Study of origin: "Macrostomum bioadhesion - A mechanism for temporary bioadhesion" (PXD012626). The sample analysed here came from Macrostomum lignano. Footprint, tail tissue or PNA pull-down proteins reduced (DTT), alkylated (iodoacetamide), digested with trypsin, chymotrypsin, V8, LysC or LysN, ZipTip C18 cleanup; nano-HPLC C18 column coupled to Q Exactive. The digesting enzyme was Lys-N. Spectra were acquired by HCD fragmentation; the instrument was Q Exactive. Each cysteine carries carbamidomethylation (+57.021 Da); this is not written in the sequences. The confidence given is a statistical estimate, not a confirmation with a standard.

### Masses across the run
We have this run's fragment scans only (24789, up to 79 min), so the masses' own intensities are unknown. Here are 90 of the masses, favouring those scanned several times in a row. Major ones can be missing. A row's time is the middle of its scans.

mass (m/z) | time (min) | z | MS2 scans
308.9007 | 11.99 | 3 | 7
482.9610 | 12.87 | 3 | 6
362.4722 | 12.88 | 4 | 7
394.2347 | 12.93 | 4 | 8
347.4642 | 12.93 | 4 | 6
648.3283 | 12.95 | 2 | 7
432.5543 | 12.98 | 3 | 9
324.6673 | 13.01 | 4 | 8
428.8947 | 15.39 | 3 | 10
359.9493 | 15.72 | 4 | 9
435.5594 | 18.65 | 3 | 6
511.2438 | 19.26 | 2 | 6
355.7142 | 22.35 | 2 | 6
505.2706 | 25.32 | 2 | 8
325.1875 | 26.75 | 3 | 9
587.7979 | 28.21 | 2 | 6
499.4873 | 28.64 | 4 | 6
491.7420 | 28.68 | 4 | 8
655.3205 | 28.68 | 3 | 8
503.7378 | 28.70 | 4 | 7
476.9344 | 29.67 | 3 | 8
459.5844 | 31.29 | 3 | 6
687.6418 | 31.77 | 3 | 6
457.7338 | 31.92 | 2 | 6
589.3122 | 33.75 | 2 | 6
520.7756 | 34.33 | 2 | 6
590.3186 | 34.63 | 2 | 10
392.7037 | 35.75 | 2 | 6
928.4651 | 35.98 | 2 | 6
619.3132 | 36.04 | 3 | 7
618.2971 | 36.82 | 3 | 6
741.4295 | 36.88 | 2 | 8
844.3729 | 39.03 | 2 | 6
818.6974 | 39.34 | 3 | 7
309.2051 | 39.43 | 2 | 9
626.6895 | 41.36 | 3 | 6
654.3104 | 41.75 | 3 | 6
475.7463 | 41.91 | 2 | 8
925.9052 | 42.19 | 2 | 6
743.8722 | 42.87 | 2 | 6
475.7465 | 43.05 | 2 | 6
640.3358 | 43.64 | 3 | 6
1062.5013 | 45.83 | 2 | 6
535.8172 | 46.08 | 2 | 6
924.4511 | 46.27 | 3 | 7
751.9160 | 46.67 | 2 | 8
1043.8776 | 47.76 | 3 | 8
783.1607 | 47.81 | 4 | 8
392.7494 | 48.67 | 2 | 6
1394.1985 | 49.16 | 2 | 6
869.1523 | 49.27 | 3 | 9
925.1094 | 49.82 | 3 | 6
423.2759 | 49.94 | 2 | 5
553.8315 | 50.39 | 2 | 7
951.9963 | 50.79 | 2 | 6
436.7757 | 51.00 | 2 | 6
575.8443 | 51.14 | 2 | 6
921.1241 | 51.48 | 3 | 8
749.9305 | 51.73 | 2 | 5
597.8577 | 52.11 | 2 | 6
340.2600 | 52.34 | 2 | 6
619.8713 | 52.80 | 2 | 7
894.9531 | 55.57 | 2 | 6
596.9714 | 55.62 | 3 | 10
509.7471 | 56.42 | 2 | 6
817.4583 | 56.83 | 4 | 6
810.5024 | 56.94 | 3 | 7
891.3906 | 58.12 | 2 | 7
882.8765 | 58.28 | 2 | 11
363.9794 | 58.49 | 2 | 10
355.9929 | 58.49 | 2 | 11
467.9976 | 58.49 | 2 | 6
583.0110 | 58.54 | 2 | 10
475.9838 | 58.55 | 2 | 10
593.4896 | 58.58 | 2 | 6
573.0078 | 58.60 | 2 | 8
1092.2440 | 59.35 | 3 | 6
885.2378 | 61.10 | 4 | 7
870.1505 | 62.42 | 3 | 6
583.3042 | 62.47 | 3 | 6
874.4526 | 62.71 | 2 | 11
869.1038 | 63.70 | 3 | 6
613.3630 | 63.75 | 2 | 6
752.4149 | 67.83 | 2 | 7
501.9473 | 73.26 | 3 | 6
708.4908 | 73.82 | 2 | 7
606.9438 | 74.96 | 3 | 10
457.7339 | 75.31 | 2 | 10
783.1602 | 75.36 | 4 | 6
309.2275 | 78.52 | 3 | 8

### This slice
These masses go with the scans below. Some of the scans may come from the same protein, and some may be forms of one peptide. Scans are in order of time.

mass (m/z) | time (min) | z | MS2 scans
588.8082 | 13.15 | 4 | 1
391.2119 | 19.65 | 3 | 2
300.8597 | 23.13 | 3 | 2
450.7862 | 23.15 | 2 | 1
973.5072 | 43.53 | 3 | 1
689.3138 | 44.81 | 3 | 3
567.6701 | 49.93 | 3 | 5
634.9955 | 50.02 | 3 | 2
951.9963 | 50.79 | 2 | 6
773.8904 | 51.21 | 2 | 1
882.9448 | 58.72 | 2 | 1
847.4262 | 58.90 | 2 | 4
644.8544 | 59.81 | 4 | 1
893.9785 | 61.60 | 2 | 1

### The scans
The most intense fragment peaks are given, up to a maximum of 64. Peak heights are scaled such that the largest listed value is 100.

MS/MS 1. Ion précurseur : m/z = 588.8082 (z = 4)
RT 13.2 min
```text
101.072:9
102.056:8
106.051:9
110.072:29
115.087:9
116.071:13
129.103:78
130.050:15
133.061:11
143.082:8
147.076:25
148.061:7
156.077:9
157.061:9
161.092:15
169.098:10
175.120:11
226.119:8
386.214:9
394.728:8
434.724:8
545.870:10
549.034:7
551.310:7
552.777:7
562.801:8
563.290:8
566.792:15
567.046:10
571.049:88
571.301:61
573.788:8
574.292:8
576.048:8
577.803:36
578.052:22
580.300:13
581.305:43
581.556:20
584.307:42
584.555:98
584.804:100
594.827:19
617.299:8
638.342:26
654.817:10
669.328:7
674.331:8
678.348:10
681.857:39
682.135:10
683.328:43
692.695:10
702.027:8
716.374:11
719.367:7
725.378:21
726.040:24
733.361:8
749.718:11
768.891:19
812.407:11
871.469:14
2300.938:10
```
Likeliest peptide: KRRSGGSSSSSSSGGVTTRARAAAA (fairly high, 90%)
Source protein: Uncharacterized protein (BOX15_Mlig033499g1, A0A267FCW2)
Interpreted peaks: {"precursor-17(4+)+i": 584.804, "precursor-17(4+)": 584.555, "b15(2+)": 683.328, "precursor-18(4+)": 584.307, "y15(2+)": 681.857, "y14(2+)": 638.342, "y16(2+)": 725.378, "y13(2+)": 594.827, "y17(2+)": 768.891, "y2": 161.092, "y9-17": 871.469, "y16-18(2+)": 716.374, "y18(2+)": 812.407, "b14(2+)": 654.817, "b12-18(2+)+i": 574.292, "b12-18(2+)": 573.788, "y2-18": 143.082, "b13-18(2+)": 617.299, "y12(2+)": 551.310}

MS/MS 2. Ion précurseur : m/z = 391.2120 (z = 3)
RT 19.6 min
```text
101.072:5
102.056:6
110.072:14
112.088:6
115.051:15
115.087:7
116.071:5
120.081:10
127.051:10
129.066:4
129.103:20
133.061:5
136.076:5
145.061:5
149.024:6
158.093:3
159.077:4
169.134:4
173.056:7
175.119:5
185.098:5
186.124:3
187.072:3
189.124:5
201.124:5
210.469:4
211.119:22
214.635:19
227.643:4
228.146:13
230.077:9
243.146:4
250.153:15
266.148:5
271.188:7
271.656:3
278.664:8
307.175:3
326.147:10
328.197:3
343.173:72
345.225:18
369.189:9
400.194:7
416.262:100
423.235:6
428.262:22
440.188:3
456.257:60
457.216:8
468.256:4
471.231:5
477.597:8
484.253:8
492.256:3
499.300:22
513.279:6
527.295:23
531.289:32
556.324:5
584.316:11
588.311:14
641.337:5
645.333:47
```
Likeliest peptide: unidentified

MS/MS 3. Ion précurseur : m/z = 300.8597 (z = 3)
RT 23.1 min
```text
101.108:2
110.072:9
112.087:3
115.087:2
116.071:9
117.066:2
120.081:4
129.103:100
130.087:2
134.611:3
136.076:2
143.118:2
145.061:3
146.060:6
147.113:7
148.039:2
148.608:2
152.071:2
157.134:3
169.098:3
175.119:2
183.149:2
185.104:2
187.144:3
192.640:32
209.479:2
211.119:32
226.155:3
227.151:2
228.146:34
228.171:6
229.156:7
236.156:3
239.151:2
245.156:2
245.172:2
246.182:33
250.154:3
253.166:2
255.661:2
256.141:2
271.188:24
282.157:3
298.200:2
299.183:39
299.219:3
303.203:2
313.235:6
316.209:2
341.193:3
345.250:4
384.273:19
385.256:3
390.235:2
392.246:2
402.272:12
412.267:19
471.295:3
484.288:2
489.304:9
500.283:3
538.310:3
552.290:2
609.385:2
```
Likeliest peptide: ARALSGVKV (high, 99%)
Source protein: Large ribosomal subunit protein P1 (BOX15_Mlig031273g1, A0A267ETJ4)
Interpreted peaks: {"b3": 299.183, "b2": 228.146, "y2": 246.182, "b2-17": 211.119, "a3": 271.188, "a4": 384.273, "b4": 412.267, "y4": 402.272, "y5": 489.304, "y2-17": 229.156, "y2-18": 228.171, "y3": 345.250, "b3-17": 282.157, "b5(2+)": 250.154, "immonium R-17": 112.087, "internal SG": 145.061, "b6-18": 538.310, "y5-18": 471.295, "b8(2+)": 392.246, "internal SG-28": 117.066, "immonium K": 101.108, "y5(2+)": 245.156}

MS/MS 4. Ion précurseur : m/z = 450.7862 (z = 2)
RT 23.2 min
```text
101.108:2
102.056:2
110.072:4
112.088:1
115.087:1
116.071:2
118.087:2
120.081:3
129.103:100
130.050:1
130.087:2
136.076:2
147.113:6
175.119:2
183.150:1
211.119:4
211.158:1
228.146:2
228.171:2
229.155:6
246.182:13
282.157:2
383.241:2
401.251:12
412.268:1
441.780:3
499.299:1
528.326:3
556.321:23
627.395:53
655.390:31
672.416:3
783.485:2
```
The same neutral mass as scan 3, at another charge and at about the same time. The peaks in common include scan 3's b2, b4 and y2.
Likeliest peptide: ARALSGVKV (high, 99%)
Source protein: Large ribosomal subunit protein P1 (BOX15_Mlig031273g1, A0A267ETJ4)
Interpreted peaks: {"a7": 627.395, "b7": 655.390, "b6": 556.321, "y2": 246.182, "y2-17": 229.155, "b2-17": 211.119, "a6": 528.326, "precursor-18(2+)": 441.780, "b8": 783.485, "y1": 118.087, "b3-17": 282.157, "immonium K": 101.108, "b2": 228.146, "y2-18": 228.171, "b8-18(2+)": 383.241, "b5": 499.299, "b4": 412.268, "immonium R-17": 112.088}

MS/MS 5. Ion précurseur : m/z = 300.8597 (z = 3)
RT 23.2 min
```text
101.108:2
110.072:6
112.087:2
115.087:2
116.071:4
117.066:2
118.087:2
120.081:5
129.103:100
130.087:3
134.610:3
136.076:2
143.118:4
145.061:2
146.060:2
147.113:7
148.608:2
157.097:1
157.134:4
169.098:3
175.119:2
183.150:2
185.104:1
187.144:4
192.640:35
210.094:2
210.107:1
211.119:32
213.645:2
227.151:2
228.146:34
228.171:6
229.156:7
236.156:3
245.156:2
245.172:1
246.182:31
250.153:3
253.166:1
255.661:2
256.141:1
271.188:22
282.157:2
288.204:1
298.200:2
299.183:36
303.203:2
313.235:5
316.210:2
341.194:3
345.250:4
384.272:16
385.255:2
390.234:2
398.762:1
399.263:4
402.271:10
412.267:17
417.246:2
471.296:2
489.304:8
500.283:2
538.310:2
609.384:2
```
Same precursor as scan 3 and at about the same time. The peaks in common include that scan's b3, b4, b5(2+), y2, y3, y4, y5 and y5(2+).
Likeliest peptide: ARALSGVKV (high, 99%)
Source protein: Large ribosomal subunit protein P1 (BOX15_Mlig031273g1, A0A267ETJ4)
Interpreted peaks: {"internal GV-28": 129.103, "b3": 299.183, "b2": 228.146, "b2-17": 211.119, "y2": 246.182, "a3": 271.188, "b4": 412.267, "a4": 384.272, "y4": 402.271, "y5": 489.304, "y2-17": 229.156, "y2-18": 228.171, "y3": 345.250, "b5(2+)": 250.153, "immonium R-17": 112.087, "b3-17": 282.157, "internal SG": 145.061, "b6-18": 538.310, "y1": 118.087, "y5-18": 471.296, "internal SG-28": 117.066, "y5(2+)": 245.156, "immonium K": 101.108, "internal GV": 157.097}

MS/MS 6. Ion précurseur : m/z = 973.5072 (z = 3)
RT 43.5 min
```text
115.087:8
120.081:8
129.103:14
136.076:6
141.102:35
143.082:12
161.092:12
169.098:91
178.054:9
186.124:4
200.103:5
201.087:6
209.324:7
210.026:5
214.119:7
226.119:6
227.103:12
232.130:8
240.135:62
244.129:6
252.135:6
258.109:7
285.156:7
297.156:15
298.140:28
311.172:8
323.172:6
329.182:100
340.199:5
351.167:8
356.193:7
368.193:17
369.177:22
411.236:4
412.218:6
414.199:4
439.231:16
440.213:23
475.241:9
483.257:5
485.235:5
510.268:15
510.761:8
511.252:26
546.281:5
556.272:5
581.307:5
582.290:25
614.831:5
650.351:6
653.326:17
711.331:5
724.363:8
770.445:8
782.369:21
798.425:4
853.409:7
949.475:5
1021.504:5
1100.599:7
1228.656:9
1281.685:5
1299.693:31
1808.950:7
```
Likeliest peptide: KDLLSNVGSSVGAAPAAGAAAPEAAAAAAEPAAA (fairly high, 90%)
Source protein: Large ribosomal subunit protein P1 (BOX15_Mlig031273g1, A0A267ETJ4)
Interpreted peaks: {"y4": 329.182, "internal AAP": 240.135, "b14": 1299.693, "internal APE": 298.140, "y6-18": 511.252, "y7-18": 582.290, "y5-18": 440.213, "internal AAPE": 369.177, "y8-18": 653.326, "internal PAAGA": 368.193, "internal PAAGAA": 439.231, "internal GAAP": 297.156, "y2-18": 143.082, "y2": 161.092, "b2-17": 227.103, "b13": 1228.656, "b7": 770.445, "y4-18": 311.172, "y3": 232.130, "y9-18": 724.363, "y3-18": 214.119, "b11": 1100.599, "b21": 1808.950, "internal AAAA": 285.156, "b2-18": 226.119, "b2": 244.129, "b14(2+)": 650.351, "b13(2+)": 614.831, "b14-18": 1281.685, "internal GAA": 200.103, "b18(2+)": 798.425}

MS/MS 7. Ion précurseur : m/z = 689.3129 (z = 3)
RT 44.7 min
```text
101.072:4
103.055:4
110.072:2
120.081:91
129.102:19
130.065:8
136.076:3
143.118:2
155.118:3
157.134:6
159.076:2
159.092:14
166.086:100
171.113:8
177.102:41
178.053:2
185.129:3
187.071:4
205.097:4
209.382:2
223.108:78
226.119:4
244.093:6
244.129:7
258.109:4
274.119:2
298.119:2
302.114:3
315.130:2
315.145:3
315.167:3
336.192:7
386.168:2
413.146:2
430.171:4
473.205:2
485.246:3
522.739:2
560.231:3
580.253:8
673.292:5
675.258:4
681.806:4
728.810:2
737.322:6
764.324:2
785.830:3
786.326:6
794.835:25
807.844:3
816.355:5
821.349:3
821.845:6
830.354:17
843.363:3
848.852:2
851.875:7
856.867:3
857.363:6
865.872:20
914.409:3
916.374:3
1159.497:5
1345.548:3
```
Likeliest peptide: none found

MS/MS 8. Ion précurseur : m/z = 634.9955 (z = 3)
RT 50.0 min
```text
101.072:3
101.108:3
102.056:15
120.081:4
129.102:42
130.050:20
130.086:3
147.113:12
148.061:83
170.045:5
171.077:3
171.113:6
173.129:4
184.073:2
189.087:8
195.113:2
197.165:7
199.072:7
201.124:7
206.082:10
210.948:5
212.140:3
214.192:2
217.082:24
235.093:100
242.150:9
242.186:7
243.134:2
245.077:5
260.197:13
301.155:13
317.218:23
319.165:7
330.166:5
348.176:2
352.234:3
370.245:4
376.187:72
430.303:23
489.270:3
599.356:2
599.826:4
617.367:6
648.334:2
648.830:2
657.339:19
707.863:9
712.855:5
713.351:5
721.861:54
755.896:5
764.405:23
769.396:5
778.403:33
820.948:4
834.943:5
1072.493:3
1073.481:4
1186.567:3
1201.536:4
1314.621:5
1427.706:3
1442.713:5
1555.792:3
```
Likeliest peptide: KLQSEVDRLEDELLSE (high, 99%)
Source protein: Tropomyosin (BOX15_Mlig001499g1, A0A267FWC7)
Interpreted peaks: {"y2": 235.093, "y1": 148.061, "b12(2+)": 721.861, "b13(2+)": 778.403, "y2-18": 217.082, "y1-18": 130.050, "b11(2+)": 657.339, "immonium E": 102.056, "internal LQ": 242.150, "internal LS": 201.124, "b2": 242.186, "internal ED": 245.077, "b14(2+)": 834.943, "b12": 1442.713, "y3-18": 330.166, "b12-17(2+)": 713.351, "b12-18(2+)": 712.855, "b13-18(2+)": 769.396, "b3": 370.245, "b10(2+)": 599.826, "internal LS-28": 173.129, "b13": 1555.792, "b3-18": 352.234, "immonium Q": 101.072, "a1": 101.108, "b11-17(2+)": 648.830, "internal LE": 243.134, "y3": 348.176, "b11-18(2+)": 648.334, "a2": 214.192}

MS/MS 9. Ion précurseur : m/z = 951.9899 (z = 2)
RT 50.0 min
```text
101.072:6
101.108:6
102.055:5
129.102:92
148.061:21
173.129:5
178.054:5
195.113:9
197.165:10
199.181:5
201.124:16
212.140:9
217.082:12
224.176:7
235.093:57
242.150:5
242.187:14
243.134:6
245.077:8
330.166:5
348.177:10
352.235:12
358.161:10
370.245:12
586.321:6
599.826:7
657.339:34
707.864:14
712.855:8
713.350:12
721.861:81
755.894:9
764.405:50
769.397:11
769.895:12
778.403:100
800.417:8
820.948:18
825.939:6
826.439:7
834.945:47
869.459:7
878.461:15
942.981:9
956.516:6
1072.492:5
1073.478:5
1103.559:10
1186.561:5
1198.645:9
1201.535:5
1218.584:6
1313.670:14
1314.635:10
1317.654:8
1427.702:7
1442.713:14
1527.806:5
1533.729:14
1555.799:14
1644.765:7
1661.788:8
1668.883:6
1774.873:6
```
The same neutral mass as scan 8, at another charge and at about the same time. Shared peaks include that scan's b12, b12(2+), b13, b13(2+), b14(2+), y1, y2 and y3.
Likeliest peptide: KLQSEVDRLEDELLSE (high, 99%)
Source protein: Tropomyosin (BOX15_Mlig001499g1, A0A267FWC7)
Interpreted peaks: {"b13(2+)": 778.403, "b12(2+)": 721.861, "y2": 235.093, "b14(2+)": 834.945, "b11(2+)": 657.339, "y1": 148.061, "internal LS": 201.124, "b15(2+)": 878.461, "b12": 1442.713, "b2": 242.187, "y13": 1533.729, "b11": 1313.670, "b13": 1555.799, "b3": 370.245, "b13-17(2+)": 769.895, "b3-18": 352.235, "y2-18": 217.082, "b12-17(2+)": 713.350, "b13-18(2+)": 769.397, "internal LED": 358.161, "y3": 348.177, "y9": 1103.559, "b10": 1198.645, "precursor-18(2+)": 942.981, "y14": 1661.788, "internal ED": 245.077, "b12-18(2+)": 712.855, "b7": 800.417, "y11": 1317.654, "b14-17(2+)": 826.439, "b10(2+)": 599.826, "y14-17": 1644.765, "b15-18(2+)": 869.459, "b2-18": 224.176, "y10": 1218.584, "internal LE": 243.134, "b14-18(2+)": 825.939, "y15": 1774.873, "a1": 101.108, "b5": 586.321, "b14": 1668.883, "b8": 956.516, "immonium Q": 101.072, "a13": 1527.806, "immonium E": 102.055, "internal LQ": 242.150, "y3-18": 330.166, "internal LS-28": 173.129}

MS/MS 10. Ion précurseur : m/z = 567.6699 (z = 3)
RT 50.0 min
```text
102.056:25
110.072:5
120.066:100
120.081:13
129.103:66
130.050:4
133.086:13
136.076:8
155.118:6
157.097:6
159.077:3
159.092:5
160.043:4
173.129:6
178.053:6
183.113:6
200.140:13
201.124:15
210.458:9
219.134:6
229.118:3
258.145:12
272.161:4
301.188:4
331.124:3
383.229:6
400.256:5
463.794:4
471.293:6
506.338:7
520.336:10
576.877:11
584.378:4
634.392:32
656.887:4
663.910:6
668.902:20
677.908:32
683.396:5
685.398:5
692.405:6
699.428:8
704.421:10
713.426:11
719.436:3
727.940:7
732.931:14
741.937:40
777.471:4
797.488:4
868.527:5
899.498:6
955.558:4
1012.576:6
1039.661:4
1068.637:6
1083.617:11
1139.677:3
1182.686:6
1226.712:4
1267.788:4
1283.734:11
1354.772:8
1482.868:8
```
Likeliest peptide: none found

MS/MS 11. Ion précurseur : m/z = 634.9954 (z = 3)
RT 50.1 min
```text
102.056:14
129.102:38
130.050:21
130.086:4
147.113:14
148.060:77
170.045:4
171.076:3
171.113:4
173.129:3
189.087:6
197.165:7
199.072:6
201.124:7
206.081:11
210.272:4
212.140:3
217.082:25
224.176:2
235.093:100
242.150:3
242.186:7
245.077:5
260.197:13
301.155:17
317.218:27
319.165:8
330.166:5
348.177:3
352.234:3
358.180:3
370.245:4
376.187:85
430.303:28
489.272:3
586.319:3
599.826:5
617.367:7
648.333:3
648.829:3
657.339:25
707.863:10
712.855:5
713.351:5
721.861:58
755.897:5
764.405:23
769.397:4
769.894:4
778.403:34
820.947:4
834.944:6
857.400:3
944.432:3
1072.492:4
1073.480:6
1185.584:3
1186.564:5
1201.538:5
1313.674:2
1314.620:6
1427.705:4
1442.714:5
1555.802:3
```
Same precursor as scan 8 and at about the same time. Shared peaks include scan 8's b12, b12(2+), b13, b13(2+), b14(2+), y1, y2 and y3.
Likeliest peptide: KLQSEVDRLEDELLSE (high, 99%)
Source protein: Tropomyosin (BOX15_Mlig001499g1, A0A267FWC7)
Interpreted peaks: {"y2": 235.093, "y1": 148.060, "b12(2+)": 721.861, "b13(2+)": 778.403, "b11(2+)": 657.339, "y2-18": 217.082, "y1-18": 130.050, "immonium E": 102.056, "b2": 242.186, "internal LS": 201.124, "b14(2+)": 834.944, "b12": 1442.714, "b12-17(2+)": 713.351, "internal ED": 245.077, "y3-18": 330.166, "b10(2+)": 599.826, "b12-18(2+)": 712.855, "b13-17(2+)": 769.894, "b3": 370.245, "b13-18(2+)": 769.397, "b3-18": 352.234, "internal LQ": 242.150, "y3": 348.177, "b13": 1555.802, "b5": 586.319, "b11-17(2+)": 648.829, "internal LS-28": 173.129, "b11-18(2+)": 648.333, "b2-18": 224.176, "b11": 1313.674}

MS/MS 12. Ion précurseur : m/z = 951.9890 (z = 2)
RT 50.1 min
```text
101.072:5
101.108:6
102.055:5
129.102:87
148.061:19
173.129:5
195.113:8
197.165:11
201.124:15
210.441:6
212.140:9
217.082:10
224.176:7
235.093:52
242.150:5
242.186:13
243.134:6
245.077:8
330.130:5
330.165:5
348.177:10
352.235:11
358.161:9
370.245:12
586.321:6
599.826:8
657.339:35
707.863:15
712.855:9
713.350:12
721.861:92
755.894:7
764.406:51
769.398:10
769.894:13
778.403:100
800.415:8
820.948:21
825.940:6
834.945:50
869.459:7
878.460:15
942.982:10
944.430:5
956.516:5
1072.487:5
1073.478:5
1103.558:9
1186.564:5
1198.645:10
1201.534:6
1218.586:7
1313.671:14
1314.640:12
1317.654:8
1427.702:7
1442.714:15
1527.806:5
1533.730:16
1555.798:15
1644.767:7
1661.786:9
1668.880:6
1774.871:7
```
Same neutral mass as scan 11, in a different charge state and at about the same time. Recurring here: that scan's b12, b12(2+), b13, b13(2+), b14(2+), y1, y2 and y3.
Likeliest peptide: KLQSEVDRLEDELLSE (high, 99%)
Source protein: Tropomyosin (BOX15_Mlig001499g1, A0A267FWC7)
Interpreted peaks: {"b13(2+)": 778.403, "b12(2+)": 721.861, "y2": 235.093, "b14(2+)": 834.945, "b11(2+)": 657.339, "y1": 148.061, "y13": 1533.730, "internal LS": 201.124, "b12": 1442.714, "b13": 1555.798, "b15(2+)": 878.460, "b11": 1313.671, "b13-17(2+)": 769.894, "b2": 242.186, "b3": 370.245, "b12-17(2+)": 713.350, "b3-18": 352.235, "b13-18(2+)": 769.398, "y2-18": 217.082, "precursor-18(2+)": 942.982, "y3": 348.177, "b10": 1198.645, "y9": 1103.558, "internal LED": 358.161, "y14": 1661.786, "b12-18(2+)": 712.855, "b7": 800.415, "y11": 1317.654, "internal ED": 245.077, "b10(2+)": 599.826, "y15": 1774.871, "b2-18": 224.176, "y14-17": 1644.767, "b15-18(2+)": 869.459, "y10": 1218.586, "a1": 101.108, "b14-18(2+)": 825.940, "internal LE": 243.134, "b5": 586.321, "b14": 1668.880, "immonium E": 102.055, "b8": 956.516, "immonium Q": 101.072, "a13": 1527.806, "internal LS-28": 173.129, "internal LQ": 242.150, "y3-18": 330.165}

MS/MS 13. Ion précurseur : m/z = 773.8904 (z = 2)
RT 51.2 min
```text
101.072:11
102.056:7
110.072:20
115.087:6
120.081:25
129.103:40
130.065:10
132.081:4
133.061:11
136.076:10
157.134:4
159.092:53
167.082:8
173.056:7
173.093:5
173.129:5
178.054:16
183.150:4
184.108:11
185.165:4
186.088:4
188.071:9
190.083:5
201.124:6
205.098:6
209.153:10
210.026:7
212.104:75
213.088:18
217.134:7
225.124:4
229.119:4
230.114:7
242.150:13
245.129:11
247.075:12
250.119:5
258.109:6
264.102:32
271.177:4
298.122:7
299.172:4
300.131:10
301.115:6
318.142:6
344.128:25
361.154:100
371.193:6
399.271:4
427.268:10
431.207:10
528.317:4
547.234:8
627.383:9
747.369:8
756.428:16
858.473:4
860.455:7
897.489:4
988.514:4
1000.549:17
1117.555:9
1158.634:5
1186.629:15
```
Likeliest peptide: KAAGVTVEPFWPNM (high, 99%)
Source protein: Large ribosomal subunit protein P1 (BOX15_Mlig031273g1, A0A267ETJ4)
Interpreted peaks: {"y3": 361.154, "internal PN": 212.104, "immonium W": 159.092, "y2": 264.102, "immonium F": 120.081, "y3-17": 344.128, "b10": 1000.549, "b8": 756.428, "b11": 1186.629, "y2-17": 247.075, "internal PN-28": 184.108, "internal PF": 245.129, "internal PFW": 431.207, "b5": 427.268, "b7": 627.383, "y4": 547.234, "internal PF-28": 217.134, "immonium E": 102.056, "internal VT": 201.124, "a11": 1158.634, "internal VT-28": 173.129, "internal VE": 229.119, "internal AAGV": 299.172, "b6": 528.317, "b3": 271.177, "a5": 399.271}

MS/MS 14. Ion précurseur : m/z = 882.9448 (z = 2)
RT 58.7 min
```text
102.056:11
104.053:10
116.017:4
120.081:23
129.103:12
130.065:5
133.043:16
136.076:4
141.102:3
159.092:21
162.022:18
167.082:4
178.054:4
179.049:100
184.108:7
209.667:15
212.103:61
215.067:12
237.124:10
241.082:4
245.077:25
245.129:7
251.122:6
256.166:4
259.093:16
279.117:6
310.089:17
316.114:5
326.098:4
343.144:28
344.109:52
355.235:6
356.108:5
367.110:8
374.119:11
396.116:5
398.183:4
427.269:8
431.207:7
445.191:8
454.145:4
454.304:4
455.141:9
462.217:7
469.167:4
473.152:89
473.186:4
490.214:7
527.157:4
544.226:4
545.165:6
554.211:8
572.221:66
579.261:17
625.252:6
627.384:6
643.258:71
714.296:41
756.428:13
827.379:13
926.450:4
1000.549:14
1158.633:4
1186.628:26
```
Against scan 13, this peptide measures about 218.11 Da heavier. Recurring here: that scan's b5, b7, b8, b10 and b11. Moved by the same mass: that scan's y3 to 579.261 (y5 here).
Likeliest peptide: KAAGVTVEPFWPNMFA (fairly high, 90%)
Source protein: Large ribosomal subunit protein P1 (BOX15_Mlig031273g1, A0A267ETJ4)
Interpreted peaks: {"b11": 1186.628, "immonium F": 120.081, "immonium W": 159.092, "y5": 579.261, "b10": 1000.549, "b8": 756.428, "immonium E": 102.056, "y2": 237.124, "immonium M": 104.053, "b5": 427.269, "b7": 627.384, "a11": 1158.633}

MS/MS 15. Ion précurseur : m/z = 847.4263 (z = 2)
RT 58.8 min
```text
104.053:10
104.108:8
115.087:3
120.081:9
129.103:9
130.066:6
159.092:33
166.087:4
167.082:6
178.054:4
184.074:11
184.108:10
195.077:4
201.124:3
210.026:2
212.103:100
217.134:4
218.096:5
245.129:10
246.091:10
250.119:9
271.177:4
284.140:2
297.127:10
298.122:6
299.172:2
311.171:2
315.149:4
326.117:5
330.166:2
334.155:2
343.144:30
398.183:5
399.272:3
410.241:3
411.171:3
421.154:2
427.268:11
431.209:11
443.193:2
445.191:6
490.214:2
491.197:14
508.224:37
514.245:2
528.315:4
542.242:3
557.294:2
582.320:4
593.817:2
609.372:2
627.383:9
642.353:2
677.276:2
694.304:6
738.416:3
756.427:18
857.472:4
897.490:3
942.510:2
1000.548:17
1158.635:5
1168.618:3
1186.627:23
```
Relative to scan 14, the neutral mass is about 71.04 Da lighter. Shared peaks include that scan's b5, b7, b8, b10 and b11. Shifted by that mass: scan 14's y2 to 166.087 (y1 here), y5 to 508.224 (y4 here).
Likeliest peptide: KAAGVTVEPFWPNMF (high, 99%)
Source protein: Large ribosomal subunit protein P1 (BOX15_Mlig031273g1, A0A267ETJ4)
Interpreted peaks: {"internal PN": 212.103, "y4": 508.224, "immonium W": 159.092, "internal PNM": 343.144, "b11": 1186.627, "b8": 756.427, "b10": 1000.548, "y4-17": 491.197, "b5": 427.268, "internal PFW": 431.209, "internal NM": 246.091, "internal PN-28": 184.108, "y2": 297.127, "immonium M": 104.053, "internal PF": 245.129, "immonium F": 120.081, "b7": 627.383, "y5": 694.304, "a11": 1158.635, "internal NM-28": 218.096, "internal WPN": 398.183, "y1": 166.087, "b3": 271.177, "b6": 528.315, "internal PF-28": 217.134, "a5": 399.272, "y3": 411.171, "b5-17": 410.241, "b11-18": 1168.618, "b8-18": 738.416, "internal VT": 201.124, "y5-17": 677.276, "b4-17": 311.171, "b7-18": 609.372, "internal AAGV": 299.172, "internal FW": 334.155, "y4-18": 490.214, "b11(2+)": 593.817, "internal WP": 284.140, "internal TVE": 330.166}

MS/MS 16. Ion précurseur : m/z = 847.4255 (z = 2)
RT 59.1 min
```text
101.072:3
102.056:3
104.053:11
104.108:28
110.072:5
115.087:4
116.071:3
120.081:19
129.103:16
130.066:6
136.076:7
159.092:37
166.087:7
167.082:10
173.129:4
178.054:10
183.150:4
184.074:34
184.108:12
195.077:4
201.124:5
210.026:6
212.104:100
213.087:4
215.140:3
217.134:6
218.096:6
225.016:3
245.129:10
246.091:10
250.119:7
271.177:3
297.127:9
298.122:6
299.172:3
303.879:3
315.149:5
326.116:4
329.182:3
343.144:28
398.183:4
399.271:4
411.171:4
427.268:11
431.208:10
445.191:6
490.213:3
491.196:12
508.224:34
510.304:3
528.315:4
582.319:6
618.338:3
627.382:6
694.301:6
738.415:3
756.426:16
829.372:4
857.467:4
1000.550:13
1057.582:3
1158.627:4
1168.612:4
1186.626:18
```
Same precursor as scan 15 and at about the same time. Shared peaks include scan 15's b8, b10, b11, y1, y2, y3, y4 and y5.
Likeliest peptide: KAAGVTVEPFWPNMF (high, 99%)
Source protein: Large ribosomal subunit protein P1 (BOX15_Mlig031273g1, A0A267ETJ4)
Interpreted peaks: {"immonium W": 159.092, "y4": 508.224, "internal PNM": 343.144, "immonium F": 120.081, "b11": 1186.626, "b8": 756.426, "b10": 1000.550, "y4-17": 491.196, "b5": 427.268, "immonium M": 104.053, "internal PFW": 431.208, "y2": 297.127, "y1": 166.087, "y5": 694.301, "b7": 627.382, "a5": 399.271, "a11": 1158.627, "b6": 528.315, "internal WPN": 398.183, "b11-18": 1168.612, "y3": 411.171, "b6-18": 510.304, "b3": 271.177, "y4-18": 490.213, "internal AGVT": 329.182, "immonium E": 102.056, "internal AAGV": 299.172, "b8-18": 738.415}

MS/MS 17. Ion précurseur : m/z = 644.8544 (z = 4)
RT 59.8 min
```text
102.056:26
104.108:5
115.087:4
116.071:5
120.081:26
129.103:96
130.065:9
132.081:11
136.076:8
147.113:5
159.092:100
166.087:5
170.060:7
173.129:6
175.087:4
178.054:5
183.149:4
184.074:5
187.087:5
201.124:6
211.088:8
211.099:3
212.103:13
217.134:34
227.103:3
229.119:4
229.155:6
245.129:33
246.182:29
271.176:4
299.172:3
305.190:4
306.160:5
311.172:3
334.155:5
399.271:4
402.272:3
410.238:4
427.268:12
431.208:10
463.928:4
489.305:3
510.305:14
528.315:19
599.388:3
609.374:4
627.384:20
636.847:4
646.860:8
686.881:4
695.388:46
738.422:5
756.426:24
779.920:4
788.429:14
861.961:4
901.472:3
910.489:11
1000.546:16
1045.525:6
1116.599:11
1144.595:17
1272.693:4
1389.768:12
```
Likeliest peptide: KAAGVTVEPFWPNMFARALSGVKV as its M+1 isotope (high, 99%)
Source protein: Large ribosomal subunit protein P1 (BOX15_Mlig031273g1, A0A267ETJ4)
Interpreted peaks: {"immonium W": 159.092, "y13(2+)": 695.388, "internal PF-28": 217.134, "internal PF": 245.129, "y2": 246.182, "immonium F": 120.081, "immonium E": 102.056, "b8": 756.426, "b7": 627.384, "b6": 528.315, "y21-17(2+)": 1144.595, "b10": 1000.546, "b6-18": 510.305, "y14(2+)": 788.429, "internal PN": 212.103, "y13": 1389.768, "b5": 427.268, "y16(2+)": 910.489, "internal PFW": 431.208, "y12(2+)": 646.860, "internal VT": 201.124, "y2-17": 229.155, "y3(2+)": 173.129, "internal FW-28": 306.160, "internal FW": 334.155, "b8-18": 738.422, "y15(2+)": 861.961, "y13(3+)": 463.928, "y13-17(2+)": 686.881, "b3": 271.176, "b7-18": 609.374, "y14-17(2+)": 779.920, "internal VE": 229.119, "a5": 399.271, "b5-17": 410.238, "b7-18(2+)": 305.190, "y5": 489.305, "internal EP": 227.103, "b4-17": 311.172, "y4": 402.272, "a7": 599.388, "internal AAGV": 299.172}

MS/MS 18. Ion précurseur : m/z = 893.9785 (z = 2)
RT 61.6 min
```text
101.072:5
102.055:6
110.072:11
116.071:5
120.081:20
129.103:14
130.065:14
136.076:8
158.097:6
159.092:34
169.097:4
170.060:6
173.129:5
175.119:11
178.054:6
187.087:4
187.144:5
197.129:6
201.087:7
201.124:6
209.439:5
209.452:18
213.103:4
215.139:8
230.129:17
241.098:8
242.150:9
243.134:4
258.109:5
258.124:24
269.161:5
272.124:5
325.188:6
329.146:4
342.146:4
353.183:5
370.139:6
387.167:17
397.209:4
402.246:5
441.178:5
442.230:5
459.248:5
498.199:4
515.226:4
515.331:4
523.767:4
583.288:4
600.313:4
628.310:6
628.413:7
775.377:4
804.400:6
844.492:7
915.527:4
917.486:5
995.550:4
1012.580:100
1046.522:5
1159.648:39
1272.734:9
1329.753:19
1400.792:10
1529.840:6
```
Likeliest peptide: WAEAGLFPASELLNLR (high, 99%)
Source protein: transketolase (BOX15_Mlig009967g1, A0A267FS13)
Interpreted peaks: {"y9": 1012.580, "y10": 1159.648, "immonium W": 159.092, "b2": 258.124, "immonium F": 120.081, "y12": 1329.753, "b3": 387.167, "a2": 230.129, "y1": 175.119, "y13": 1400.792, "y11": 1272.734, "internal AGL": 242.150, "internal EL-28": 215.139, "y5": 628.413, "y7": 844.492, "internal AE": 201.087, "b6": 628.310, "y14": 1529.840, "immonium E": 102.055, "internal AEA": 272.124, "internal EAG": 258.109, "y3": 402.246, "b7": 775.377, "y9-17": 995.550, "b5": 515.226, "y4": 515.331, "y8": 915.527, "internal EL": 243.134, "a6": 600.313, "internal PA": 169.097, "internal AEAG": 329.146}

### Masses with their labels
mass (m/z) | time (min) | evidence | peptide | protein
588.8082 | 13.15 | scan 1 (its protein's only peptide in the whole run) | KRRSGGSSSSSSSGGVTTRARAAAA | Uncharacterized protein (A0A267FCW2) (rests on one peptide)
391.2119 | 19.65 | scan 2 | unassigned | -
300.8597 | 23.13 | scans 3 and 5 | ARALSGVKV | Large ribosomal subunit protein P1 (A0A267ETJ4)
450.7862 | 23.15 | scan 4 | ARALSGVKV | Large ribosomal subunit protein P1 (A0A267ETJ4)
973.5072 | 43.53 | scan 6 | KDLLSNVGSSVGAAPAAGAAAPEAAAAAAEPAAA | Large ribosomal subunit protein P1 (A0A267ETJ4)
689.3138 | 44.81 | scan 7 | unassigned | -
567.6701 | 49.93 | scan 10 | unassigned | -
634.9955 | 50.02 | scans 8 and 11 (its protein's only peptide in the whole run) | KLQSEVDRLEDELLSE | Tropomyosin (A0A267FWC7) (rests on one peptide)
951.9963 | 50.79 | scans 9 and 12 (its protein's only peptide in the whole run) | KLQSEVDRLEDELLSE | Tropomyosin (A0A267FWC7) (rests on one peptide)
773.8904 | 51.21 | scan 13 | KAAGVTVEPFWPNM | Large ribosomal subunit protein P1 (A0A267ETJ4)
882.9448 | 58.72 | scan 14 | KAAGVTVEPFWPNMFA | Large ribosomal subunit protein P1 (A0A267ETJ4)
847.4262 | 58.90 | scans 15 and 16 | KAAGVTVEPFWPNMF | Large ribosomal subunit protein P1 (A0A267ETJ4)
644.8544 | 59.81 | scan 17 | KAAGVTVEPFWPNMFARALSGVKV as its M+1 isotope | Large ribosomal subunit protein P1 (A0A267ETJ4)
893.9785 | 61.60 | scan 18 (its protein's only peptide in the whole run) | WAEAGLFPASELLNLR | transketolase (A0A267FS13) (rests on one peptide)

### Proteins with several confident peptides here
- Scans 3, 4, 5, 6, 13, 14, 15, 16 and 17: 6 peptides of Large ribosomal subunit protein P1 (BOX15_Mlig031273g1, A0A267ETJ4). These scans cover residues 37-94 of its 117 residues.